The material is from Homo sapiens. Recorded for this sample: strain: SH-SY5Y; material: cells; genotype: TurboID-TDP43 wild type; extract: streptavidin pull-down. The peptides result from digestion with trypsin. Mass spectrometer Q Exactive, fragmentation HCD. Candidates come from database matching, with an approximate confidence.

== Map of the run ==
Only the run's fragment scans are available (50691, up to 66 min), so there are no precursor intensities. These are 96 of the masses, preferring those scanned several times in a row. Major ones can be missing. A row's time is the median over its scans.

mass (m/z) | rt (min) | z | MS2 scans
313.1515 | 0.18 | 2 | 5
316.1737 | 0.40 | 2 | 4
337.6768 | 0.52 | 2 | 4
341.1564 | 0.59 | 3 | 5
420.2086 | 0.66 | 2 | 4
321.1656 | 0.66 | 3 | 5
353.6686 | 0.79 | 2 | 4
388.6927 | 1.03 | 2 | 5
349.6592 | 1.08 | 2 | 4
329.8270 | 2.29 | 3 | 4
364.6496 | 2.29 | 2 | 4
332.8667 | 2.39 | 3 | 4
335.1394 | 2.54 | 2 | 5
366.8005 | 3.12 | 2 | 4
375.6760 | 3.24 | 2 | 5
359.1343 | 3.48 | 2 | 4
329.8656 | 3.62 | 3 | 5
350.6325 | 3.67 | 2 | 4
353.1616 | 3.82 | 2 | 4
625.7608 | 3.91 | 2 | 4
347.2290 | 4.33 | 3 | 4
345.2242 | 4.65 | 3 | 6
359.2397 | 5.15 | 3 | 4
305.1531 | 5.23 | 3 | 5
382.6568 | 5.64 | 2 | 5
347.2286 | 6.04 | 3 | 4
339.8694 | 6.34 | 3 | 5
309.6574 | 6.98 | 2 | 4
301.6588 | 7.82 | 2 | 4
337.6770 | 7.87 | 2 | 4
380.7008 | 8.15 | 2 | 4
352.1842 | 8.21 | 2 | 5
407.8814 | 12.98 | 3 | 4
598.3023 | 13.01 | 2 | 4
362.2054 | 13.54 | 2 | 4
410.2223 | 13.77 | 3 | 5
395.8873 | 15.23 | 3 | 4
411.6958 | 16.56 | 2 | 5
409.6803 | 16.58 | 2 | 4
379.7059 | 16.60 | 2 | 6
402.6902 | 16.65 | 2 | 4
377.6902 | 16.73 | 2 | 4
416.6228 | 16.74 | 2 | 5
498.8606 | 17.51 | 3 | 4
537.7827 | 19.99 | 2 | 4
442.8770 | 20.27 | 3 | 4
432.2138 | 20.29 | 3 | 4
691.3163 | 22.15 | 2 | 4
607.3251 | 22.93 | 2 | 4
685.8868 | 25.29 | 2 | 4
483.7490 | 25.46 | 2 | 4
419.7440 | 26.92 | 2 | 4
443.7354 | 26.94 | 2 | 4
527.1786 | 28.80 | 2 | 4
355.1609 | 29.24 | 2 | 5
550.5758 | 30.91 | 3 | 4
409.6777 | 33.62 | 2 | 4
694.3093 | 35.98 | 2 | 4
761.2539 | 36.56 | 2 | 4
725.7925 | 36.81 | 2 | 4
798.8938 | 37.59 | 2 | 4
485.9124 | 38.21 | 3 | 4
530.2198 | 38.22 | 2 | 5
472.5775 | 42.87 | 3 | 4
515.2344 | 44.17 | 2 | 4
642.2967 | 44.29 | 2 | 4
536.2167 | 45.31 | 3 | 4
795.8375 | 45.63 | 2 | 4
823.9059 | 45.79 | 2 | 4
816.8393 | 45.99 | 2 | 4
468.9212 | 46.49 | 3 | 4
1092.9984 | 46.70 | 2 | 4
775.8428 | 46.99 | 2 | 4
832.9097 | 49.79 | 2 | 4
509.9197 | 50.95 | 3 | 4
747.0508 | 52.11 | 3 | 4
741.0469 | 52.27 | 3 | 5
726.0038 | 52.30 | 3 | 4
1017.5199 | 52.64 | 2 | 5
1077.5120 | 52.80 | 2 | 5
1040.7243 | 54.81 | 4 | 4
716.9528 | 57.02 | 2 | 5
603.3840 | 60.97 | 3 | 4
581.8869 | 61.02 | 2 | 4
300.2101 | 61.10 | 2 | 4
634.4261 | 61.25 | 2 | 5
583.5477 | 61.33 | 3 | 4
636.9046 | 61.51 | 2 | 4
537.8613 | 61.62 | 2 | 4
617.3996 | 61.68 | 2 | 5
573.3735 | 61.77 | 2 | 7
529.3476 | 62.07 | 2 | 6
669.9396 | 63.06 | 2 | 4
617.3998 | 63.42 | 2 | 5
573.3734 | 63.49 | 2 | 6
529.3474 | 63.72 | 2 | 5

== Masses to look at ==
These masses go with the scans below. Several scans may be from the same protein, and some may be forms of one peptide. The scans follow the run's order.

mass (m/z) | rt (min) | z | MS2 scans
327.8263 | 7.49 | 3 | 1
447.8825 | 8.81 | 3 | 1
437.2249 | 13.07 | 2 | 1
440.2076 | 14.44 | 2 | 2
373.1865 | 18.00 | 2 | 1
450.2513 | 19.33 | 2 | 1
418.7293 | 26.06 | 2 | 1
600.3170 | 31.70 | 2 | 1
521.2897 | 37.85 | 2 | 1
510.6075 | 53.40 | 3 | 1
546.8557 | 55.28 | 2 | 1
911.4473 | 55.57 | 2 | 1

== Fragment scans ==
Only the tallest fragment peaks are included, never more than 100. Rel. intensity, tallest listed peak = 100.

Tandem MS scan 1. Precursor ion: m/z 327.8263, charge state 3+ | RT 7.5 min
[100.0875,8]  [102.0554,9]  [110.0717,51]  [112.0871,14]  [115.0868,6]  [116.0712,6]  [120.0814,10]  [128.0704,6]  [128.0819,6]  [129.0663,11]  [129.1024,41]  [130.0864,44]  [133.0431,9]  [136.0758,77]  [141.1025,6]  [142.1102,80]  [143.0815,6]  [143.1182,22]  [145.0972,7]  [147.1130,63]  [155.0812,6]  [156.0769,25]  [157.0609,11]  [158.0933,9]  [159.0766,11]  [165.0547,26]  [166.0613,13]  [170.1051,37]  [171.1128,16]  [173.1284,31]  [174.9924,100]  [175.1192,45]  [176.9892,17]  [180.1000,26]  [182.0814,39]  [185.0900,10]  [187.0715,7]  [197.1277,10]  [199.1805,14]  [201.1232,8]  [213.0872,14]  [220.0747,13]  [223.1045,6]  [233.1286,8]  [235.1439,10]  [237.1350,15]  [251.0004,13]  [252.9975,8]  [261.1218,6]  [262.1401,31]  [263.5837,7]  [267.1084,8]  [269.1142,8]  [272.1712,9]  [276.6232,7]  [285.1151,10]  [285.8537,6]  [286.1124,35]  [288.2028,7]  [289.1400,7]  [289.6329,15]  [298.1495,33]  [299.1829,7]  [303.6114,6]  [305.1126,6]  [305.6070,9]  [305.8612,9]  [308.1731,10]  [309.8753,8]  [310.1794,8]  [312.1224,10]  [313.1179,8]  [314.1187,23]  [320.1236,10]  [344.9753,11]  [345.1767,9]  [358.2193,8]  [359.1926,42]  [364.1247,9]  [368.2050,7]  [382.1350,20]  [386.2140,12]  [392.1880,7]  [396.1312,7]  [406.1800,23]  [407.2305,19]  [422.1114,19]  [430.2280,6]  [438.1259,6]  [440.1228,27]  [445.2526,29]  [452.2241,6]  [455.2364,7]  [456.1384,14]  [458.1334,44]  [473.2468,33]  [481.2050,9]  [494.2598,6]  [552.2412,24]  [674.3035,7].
Peak identities:
ion	m/z
Imm-E	102.0554
Imm-H	110.0717
y1-H2O+	129.1024
y1-NH3+	130.0864
a2+	143.1182
y1+	147.1130
b2+	171.1128
y3++	180.1000
y2+	262.1401
b5++	276.6232
b3+	308.1731
y3+	359.1926
internal-HED-H2O	364.1247
internal-HED	382.1350
y7++	406.1800
y4+	430.2280
internal-VHED	481.2050
b5+	552.2412
y6+	674.3035
Best match: AVHEDAPDK (99%)
Protein: Protein phosphatase methylesterase 1 (PPME1, Q9Y570)

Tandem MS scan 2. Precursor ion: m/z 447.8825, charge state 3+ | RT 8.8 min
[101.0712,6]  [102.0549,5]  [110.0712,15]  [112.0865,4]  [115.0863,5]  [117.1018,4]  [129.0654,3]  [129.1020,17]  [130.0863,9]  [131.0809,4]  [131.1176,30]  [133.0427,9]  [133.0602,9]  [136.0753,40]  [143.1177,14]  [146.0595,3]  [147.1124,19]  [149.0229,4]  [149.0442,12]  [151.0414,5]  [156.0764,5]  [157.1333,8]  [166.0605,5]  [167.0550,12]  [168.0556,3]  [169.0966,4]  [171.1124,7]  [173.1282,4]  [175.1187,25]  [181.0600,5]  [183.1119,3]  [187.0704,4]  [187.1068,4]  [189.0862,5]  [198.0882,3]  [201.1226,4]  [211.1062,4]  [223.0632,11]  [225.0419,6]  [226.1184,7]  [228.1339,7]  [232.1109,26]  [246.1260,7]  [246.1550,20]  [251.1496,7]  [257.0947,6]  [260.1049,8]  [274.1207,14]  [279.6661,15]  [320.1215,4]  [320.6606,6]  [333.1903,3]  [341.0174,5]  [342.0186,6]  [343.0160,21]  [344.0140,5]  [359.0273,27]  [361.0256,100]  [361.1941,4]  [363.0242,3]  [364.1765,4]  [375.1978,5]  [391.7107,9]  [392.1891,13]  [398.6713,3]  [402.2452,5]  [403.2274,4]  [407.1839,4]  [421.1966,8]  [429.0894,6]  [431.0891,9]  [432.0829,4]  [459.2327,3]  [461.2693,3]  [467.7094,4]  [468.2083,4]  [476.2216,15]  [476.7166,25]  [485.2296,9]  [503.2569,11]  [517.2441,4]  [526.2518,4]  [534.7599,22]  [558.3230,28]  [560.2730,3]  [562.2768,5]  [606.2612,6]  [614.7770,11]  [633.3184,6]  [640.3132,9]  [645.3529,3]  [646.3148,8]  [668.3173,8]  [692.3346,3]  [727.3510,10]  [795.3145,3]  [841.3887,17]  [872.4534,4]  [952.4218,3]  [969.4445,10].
Peak identities:
ion	m/z
Imm-Q	101.0712
Imm-E	102.0549
Imm-H	110.0712
Imm-R-NH3	112.0865
Imm-C(cam)	133.0427
y1+	175.1187
a2+	246.1260
y2+	246.1550
b2+	274.1207
y5++	320.6606
y6++	364.1765
y3+	375.1978
y7++	421.1966
y8-H2O++	476.2216
y8-NH3++	476.7166
y8++	485.2296
y4+	503.2569
y9-NH3++	526.2518
y9++	534.7599
y10-NH3++	606.2612
y10++	614.7770
y5+	640.3132
y6+	727.3510
y7+	841.3887
y8-NH3+	952.4218
y8+	969.4445
Best match: LC(cam)VQNSHQEAR (99%)
Protein: Cleavage stimulation factor subunit 2 tau variant (CSTF2T, Q9H0L4)

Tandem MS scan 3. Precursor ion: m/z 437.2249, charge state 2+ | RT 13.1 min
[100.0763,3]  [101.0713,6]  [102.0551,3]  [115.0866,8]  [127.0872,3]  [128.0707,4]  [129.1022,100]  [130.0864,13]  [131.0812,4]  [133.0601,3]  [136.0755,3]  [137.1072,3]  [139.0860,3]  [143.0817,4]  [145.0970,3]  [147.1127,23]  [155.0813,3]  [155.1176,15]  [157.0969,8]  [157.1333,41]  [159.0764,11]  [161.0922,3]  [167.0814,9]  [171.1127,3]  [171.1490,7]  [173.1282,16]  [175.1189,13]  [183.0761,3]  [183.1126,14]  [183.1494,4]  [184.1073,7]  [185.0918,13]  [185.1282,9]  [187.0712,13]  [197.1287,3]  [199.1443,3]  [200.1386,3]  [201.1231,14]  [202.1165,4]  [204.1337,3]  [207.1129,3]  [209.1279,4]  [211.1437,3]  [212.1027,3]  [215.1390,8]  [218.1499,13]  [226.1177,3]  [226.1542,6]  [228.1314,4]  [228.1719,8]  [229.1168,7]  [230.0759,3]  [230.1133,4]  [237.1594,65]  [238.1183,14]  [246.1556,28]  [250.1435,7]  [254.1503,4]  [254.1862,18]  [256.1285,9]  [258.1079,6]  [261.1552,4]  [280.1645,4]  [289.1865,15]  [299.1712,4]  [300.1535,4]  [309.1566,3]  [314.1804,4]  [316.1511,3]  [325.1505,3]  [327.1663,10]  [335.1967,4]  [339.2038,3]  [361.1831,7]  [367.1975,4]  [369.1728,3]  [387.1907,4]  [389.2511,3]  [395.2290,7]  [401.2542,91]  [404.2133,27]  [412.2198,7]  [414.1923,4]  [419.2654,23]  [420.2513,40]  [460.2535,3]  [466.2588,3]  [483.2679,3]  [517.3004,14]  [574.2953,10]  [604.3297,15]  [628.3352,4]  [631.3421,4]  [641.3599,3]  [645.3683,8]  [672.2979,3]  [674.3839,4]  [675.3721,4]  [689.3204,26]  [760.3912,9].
Peak identities:
ion	m/z
a2+	157.1333
y1+	175.1189
b2+	185.1282
y2+	246.1556
b3+	300.1535
y3+	361.1831
y4+	460.2535
y5+	574.2953
y6-NH3+	672.2979
y6+	689.3204
Best match: ALDNVDAR (85%)
Protein: Ubiquitin-like modifier-activating enzyme 1 (UBA1, P22314)

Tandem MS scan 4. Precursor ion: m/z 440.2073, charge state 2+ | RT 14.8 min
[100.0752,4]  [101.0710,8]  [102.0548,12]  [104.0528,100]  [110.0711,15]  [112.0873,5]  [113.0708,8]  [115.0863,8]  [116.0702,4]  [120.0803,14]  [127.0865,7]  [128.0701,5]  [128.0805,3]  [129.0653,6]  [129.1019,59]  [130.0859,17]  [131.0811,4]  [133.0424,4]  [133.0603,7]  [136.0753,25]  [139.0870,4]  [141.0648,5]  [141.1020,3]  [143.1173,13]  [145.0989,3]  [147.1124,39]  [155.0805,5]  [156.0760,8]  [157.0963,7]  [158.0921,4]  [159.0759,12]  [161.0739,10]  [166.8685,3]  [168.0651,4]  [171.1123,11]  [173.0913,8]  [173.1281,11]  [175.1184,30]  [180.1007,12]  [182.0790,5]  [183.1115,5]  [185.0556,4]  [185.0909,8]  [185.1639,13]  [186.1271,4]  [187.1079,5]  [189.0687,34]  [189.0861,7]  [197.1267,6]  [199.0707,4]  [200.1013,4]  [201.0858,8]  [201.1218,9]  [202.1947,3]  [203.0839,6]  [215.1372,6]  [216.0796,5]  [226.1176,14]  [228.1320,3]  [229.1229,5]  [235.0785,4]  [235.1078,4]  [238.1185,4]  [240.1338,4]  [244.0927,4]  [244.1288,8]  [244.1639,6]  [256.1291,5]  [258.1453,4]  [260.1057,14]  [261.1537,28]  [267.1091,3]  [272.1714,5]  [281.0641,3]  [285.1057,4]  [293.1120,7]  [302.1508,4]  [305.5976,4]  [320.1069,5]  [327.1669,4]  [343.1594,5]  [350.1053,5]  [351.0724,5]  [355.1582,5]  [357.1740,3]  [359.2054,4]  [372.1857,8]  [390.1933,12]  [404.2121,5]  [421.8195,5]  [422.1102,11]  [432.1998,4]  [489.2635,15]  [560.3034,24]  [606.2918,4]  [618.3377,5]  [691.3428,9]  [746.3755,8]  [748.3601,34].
Peak identities:
ion	m/z
Imm-E	102.0548
Imm-M	104.0528
y1-H2O+	129.1019
y1-NH3+	130.0859
y1+	147.1124
a2+	161.0739
b2+	189.0687
y2-NH3+	244.1288
internal-GMA	260.1057
y2+	261.1537
internal-MAV	302.1508
b3+	320.1069
internal-VEN	343.1594
y3-H2O+	372.1857
y3+	390.1933
y4+	489.2635
y5+	560.3034
y6+	691.3428
y7+	748.3601
Best match: MGMAVENK (99%)
Protein: Eukaryotic translation initiation factor 3 subunit M (EIF3M, Q7L2H7)

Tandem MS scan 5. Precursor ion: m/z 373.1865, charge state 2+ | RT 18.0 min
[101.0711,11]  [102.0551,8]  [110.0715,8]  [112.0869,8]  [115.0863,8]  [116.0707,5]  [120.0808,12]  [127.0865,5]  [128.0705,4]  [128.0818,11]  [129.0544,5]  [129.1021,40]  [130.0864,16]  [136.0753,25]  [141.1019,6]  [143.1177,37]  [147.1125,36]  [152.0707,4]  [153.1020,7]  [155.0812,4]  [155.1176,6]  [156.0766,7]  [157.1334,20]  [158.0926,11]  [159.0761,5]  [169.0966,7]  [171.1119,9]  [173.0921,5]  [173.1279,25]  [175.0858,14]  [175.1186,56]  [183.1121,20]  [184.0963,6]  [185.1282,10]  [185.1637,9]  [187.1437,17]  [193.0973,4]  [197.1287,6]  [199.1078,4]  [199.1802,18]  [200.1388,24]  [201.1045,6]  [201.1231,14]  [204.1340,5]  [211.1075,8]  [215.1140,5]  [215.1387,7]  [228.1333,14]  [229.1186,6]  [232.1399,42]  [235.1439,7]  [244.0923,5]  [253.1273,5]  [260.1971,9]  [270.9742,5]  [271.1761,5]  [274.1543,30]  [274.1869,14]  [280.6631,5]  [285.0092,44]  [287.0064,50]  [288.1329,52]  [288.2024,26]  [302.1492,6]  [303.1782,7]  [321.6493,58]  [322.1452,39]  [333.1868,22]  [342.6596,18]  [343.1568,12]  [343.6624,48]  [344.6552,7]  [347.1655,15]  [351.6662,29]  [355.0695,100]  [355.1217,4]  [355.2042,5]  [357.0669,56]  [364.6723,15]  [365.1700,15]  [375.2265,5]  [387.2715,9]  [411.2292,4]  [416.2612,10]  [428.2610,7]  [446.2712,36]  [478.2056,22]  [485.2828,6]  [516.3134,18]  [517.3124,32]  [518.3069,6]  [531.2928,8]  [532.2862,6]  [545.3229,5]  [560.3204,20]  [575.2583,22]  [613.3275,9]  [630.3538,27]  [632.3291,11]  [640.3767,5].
Peak identities:
ion	m/z
Imm-R-NH3	112.0869
a2+	143.1177
b2-H2O+	153.1020
y1-NH3+	158.0926
b2+	171.1119
y1+	175.1186
y2-NH3+	215.1140
y2+	232.1399
y5++	288.1329
y3+	347.1655
precursor-NH3++	364.6723
y4+	478.2056
y5+	575.2583
Best match: GLPMDGR (95%)
Protein: Cleavage stimulation factor subunit 2 tau variant (CSTF2T, Q9H0L4)

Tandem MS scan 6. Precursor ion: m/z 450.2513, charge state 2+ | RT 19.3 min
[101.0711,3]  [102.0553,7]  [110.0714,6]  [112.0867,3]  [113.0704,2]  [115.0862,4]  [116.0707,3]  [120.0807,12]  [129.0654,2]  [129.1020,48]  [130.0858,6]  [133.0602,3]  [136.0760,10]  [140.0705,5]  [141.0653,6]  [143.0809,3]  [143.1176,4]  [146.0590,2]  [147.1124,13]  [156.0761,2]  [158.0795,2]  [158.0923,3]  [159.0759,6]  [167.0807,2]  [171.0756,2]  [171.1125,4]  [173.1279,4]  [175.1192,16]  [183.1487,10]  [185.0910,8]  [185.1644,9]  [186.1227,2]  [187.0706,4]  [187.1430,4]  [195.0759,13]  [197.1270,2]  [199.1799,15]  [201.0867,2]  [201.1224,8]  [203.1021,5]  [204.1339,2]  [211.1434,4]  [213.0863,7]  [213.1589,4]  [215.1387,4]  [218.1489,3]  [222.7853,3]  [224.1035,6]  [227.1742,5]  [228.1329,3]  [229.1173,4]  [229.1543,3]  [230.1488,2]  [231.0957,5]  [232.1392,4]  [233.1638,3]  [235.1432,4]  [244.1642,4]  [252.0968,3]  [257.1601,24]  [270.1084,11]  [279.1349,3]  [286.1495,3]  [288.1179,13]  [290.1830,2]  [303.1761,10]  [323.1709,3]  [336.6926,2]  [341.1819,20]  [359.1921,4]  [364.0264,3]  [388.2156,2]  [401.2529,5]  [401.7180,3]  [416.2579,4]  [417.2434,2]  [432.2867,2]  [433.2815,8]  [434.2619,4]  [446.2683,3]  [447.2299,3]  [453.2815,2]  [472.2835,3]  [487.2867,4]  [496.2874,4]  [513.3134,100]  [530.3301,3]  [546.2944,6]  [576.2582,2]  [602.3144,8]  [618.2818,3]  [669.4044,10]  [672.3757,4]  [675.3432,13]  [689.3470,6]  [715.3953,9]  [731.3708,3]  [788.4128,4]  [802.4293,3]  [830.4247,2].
Peak identities:
ion	m/z
a1+	102.0553
Imm-R-NH3	112.0867
y1-NH3+	158.0923
y1+	175.1192
a2+	203.1021
b2-H2O+	213.0863
b2+	231.0957
y2+	232.1392
y5++	257.1601
b3-H2O+	270.1084
y3-NH3+	286.1495
b3+	288.1179
y3+	303.1761
y4+	416.2579
y5-NH3+	496.2874
y5+	513.3134
y7+	669.4044
Best match: ETGVPIAGR (99%)
Protein: C-1-tetrahydrofolate synthase, cytoplasmic (MTHFD1, P11586)

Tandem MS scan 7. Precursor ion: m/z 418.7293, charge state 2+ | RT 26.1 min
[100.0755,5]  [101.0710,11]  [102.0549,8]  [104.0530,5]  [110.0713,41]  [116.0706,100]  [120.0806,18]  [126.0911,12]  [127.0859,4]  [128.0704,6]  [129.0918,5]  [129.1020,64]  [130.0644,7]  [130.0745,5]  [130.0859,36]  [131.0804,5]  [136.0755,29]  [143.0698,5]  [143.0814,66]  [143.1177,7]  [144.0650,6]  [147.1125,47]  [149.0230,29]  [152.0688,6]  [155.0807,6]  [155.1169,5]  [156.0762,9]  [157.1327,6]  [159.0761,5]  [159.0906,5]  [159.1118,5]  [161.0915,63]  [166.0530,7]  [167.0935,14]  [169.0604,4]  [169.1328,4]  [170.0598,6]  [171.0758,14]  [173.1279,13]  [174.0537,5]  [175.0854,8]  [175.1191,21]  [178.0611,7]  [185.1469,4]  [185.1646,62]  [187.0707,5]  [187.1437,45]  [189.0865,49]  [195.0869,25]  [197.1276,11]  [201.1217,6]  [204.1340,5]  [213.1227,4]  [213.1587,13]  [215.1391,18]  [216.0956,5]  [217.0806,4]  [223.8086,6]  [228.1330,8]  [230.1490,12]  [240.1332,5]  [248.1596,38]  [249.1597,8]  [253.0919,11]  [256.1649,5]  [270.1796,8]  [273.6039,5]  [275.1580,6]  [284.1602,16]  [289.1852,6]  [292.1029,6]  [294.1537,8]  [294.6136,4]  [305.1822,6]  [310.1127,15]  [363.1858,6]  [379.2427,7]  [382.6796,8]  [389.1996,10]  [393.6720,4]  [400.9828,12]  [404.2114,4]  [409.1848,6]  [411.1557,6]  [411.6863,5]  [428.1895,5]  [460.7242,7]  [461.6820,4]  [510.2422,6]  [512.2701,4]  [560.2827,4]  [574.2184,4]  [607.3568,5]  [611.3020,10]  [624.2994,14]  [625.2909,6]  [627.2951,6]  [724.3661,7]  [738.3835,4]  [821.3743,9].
Peak identities:
ion	m/z
Imm-F	120.0806
y1-H2O+	129.1020
y1-NH3+	130.0859
y1+	147.1125
a2+	185.1646
b2+	213.1587
y2-H2O+	230.1490
y2+	248.1596
y3+	363.1858
y5+	624.2994
Best match: VLNFDTK (90%)
Protein: Exportin-5 (XPO5, Q9HAV4)

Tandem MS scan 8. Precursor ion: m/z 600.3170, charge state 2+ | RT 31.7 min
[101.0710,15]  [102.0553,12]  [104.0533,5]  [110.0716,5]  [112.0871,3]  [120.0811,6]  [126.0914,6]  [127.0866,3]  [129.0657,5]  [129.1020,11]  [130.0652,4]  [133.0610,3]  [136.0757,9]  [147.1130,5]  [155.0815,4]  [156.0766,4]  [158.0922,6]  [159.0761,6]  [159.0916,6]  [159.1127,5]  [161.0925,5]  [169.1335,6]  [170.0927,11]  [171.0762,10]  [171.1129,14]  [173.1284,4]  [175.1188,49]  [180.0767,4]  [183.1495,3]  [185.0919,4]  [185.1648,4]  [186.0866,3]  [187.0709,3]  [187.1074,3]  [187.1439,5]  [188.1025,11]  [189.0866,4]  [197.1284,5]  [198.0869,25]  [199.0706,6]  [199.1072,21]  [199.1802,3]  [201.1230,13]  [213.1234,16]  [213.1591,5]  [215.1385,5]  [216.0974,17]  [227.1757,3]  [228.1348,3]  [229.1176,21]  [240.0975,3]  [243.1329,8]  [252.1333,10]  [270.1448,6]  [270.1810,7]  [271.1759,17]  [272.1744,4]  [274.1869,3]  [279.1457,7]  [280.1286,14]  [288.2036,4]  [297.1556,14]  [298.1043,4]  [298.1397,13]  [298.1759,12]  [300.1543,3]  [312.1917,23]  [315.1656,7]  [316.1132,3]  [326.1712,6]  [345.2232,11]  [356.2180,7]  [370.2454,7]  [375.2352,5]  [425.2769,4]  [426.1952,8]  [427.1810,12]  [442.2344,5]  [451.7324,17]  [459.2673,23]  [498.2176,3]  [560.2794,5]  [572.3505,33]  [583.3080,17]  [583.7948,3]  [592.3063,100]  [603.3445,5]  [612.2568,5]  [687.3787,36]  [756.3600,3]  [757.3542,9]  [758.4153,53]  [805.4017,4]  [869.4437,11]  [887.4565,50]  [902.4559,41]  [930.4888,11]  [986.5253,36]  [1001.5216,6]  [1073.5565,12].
Peak identities:
ion	m/z
Imm-R-NH3	112.0871
y1-NH3+	158.0922
a2+	171.1129
y1+	175.1188
b2+	199.1072
a3+	270.1810
b3+	298.1759
y3+	375.2352
y8++	451.7324
y5+	603.3445
y7+	805.4017
y8+	902.4559
y9+	1001.5216
Best match: TPVPSDIDISR (75%)
Protein: C-1-tetrahydrofolate synthase, cytoplasmic (MTHFD1, P11586), if the peptide is right

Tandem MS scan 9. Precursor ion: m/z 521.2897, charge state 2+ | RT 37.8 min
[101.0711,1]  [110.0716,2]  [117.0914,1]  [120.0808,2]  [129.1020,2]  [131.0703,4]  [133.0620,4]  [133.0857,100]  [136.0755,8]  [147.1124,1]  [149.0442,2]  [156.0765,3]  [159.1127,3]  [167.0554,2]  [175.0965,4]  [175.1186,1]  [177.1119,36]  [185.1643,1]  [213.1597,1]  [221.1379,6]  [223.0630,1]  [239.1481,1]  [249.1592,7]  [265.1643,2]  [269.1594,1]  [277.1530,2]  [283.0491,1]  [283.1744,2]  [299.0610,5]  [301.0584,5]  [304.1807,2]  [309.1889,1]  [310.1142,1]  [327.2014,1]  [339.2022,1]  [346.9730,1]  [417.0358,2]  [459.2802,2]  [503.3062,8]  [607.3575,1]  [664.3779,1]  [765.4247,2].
Peak identities: -
Best match: no confident match

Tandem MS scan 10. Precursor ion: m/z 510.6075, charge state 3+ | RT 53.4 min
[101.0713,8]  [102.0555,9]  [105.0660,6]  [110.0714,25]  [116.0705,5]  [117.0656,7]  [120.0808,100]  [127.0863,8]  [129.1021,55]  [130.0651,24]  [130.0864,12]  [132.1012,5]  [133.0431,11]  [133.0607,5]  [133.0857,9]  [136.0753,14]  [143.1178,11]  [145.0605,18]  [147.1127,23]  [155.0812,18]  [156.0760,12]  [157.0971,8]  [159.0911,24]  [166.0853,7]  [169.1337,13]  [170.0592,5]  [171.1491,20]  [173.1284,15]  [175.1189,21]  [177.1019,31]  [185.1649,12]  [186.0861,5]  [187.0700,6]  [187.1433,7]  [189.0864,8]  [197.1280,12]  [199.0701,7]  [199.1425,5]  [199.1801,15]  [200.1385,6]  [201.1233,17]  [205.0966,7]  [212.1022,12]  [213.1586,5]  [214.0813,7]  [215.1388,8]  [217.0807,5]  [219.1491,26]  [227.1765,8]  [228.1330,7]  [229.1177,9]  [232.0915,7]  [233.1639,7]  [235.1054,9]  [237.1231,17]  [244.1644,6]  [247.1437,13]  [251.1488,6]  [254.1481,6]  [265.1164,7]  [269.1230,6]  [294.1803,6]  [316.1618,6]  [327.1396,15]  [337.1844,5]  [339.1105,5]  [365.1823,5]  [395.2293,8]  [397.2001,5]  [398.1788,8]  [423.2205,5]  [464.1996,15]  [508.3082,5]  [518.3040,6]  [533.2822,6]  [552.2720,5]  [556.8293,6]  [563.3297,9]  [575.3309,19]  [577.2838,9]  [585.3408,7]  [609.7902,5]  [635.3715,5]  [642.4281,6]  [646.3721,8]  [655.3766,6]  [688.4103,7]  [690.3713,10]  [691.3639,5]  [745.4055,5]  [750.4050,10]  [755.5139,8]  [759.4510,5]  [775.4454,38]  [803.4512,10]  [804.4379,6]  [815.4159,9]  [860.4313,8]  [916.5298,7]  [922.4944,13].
Peak identities:
ion	m/z
Imm-E	102.0555
Imm-H	110.0714
a2+	117.0656
b2+	145.0605
y1+	156.0760
b3-H2O+	214.0813
b3+	232.0915
y4+	327.1396
y5+	464.1996
y10++	508.3082
y11++	556.8293
y6+	577.2838
y12++	585.3408
y7+	690.3713
y8+	803.4512
y9+	916.5298
Best match: SGSEGPVLLLLHGGGH (90%)
Protein: Protein phosphatase methylesterase 1 (PPME1, Q9Y570)

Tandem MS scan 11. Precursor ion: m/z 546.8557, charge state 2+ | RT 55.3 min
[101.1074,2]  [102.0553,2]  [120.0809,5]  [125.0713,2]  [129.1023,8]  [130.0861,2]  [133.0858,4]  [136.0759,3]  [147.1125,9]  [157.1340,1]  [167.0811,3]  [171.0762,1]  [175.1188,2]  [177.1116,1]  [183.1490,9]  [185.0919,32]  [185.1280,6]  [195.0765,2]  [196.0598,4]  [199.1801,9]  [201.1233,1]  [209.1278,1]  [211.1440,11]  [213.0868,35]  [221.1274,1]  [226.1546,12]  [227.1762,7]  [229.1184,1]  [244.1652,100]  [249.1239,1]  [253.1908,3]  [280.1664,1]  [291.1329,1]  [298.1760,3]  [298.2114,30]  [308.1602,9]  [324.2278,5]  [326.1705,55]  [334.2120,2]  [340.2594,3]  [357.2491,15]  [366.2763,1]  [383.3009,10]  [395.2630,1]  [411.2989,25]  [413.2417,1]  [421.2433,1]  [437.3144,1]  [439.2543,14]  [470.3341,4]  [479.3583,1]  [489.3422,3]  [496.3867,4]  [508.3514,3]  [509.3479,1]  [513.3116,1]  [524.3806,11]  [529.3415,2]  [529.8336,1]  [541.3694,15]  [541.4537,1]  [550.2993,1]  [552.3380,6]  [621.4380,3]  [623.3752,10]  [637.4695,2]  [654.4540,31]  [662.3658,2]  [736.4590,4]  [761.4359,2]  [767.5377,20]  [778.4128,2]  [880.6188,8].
Peak identities:
ion	m/z
Imm-K	101.1074
y1-H2O+	129.1023
y1-NH3+	130.0861
y1+	147.1125
internal-LA-CO	157.1340
internal-PL-CO	183.1490
a2+	185.0919
internal-LA	185.1280
b2-H2O+	195.0765
internal-LL-CO	199.1801
internal-PL	211.1440
b2+	213.0868
y2-H2O+	226.1546
internal-LL	227.1762
y2+	244.1652
a3+	298.1760
internal-LLA	298.2114
b3-H2O+	308.1602
internal-PLL	324.2278
b3+	326.1705
internal-LLL	340.2594
y3+	357.2491
internal-AIIP	395.2630
internal-LLLA	411.2989
b4-H2O+	421.2433
internal-PLLL	437.3144
b4+	439.2543
y4+	470.3341
y9++	489.3422
internal-PLLLA	508.3514
y5+	541.3694
b5+	552.3380
b6+	623.3752
y6+	654.4540
b7+	736.4590
y7+	767.5377
y8+	880.6188
Best match: DPLLLAIIPK (99%)
Protein: Exportin-5 (XPO5, Q9HAV4)

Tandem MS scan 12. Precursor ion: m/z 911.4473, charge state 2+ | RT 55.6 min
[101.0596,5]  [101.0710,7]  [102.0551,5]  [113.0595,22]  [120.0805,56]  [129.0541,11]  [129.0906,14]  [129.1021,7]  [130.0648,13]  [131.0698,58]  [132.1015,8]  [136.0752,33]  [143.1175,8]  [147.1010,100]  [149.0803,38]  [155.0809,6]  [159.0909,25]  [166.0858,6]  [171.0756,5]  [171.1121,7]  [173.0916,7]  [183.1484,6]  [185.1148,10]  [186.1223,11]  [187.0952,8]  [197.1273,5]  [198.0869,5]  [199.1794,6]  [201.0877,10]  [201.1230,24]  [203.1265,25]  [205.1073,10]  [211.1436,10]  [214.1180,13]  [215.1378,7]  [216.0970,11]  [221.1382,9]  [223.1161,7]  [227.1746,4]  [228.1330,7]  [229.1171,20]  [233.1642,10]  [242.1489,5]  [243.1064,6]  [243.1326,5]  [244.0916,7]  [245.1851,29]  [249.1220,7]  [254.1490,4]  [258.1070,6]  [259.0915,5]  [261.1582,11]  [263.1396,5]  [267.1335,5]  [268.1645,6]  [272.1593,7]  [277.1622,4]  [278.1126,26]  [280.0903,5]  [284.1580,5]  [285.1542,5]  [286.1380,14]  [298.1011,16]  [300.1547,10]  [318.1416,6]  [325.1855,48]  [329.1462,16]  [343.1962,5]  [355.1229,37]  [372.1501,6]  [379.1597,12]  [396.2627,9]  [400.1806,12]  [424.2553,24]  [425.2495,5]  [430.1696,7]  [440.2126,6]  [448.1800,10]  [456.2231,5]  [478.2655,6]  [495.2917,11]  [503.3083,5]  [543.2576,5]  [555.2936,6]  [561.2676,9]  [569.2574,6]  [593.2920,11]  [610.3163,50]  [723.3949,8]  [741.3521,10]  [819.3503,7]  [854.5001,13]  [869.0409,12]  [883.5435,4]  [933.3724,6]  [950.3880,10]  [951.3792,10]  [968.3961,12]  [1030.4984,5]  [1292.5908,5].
Peak identities:
ion	m/z
Imm-E	102.0551
y1+	132.1015
Imm-Y	136.0752
y2-H2O+	227.1746
y2+	245.1851
b2+	278.1126
b3+	379.1597
b4-H2O+	448.1800
b5-H2O+	561.2676
b7-H2O+	819.3503
y8+	854.5001
b8-H2O+	950.3880
b8-NH3+	951.3792
b8+	968.3961
Best match: YNTSIEEMPLNVADLI (85%)
Protein: Eukaryotic initiation factor 4A-I (EIF4A1, P60842)

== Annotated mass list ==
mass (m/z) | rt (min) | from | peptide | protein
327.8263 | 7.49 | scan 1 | AVHEDAPDK | PPME1
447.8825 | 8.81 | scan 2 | LC(cam)VQNSHQEAR | CSTF2T
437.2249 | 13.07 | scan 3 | ALDNVDAR | UBA1
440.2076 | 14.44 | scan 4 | MGMAVENK | EIF3M
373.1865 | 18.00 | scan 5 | GLPMDGR | CSTF2T
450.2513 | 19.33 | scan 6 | ETGVPIAGR | MTHFD1
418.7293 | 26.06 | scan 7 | VLNFDTK | XPO5
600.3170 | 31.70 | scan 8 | TPVPSDIDISR (uncertain) | MTHFD1, if the peptide is right
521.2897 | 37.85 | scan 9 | unknown | -
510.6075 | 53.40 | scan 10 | SGSEGPVLLLLHGGGH | PPME1
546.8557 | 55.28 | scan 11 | DPLLLAIIPK | XPO5
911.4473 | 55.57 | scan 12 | YNTSIEEMPLNVADLI | EIF4A1

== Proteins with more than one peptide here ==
- Scans 1 and 10: 2 peptides of Protein phosphatase methylesterase 1 (PPME1, Q9Y570). These scans cover residues 72-87 and 350-358 of its 386 residues.
- Scans 2 and 5: 2 peptides of Cleavage stimulation factor subunit 2 tau variant (CSTF2T, Q9H0L4). These scans cover residues 149-159 and 404-410 of its 616 residues.
- Scans 7 and 11: 2 peptides of Exportin-5 (XPO5, Q9HAV4). These scans cover residues 387-396 and 538-544 of its 1204 residues.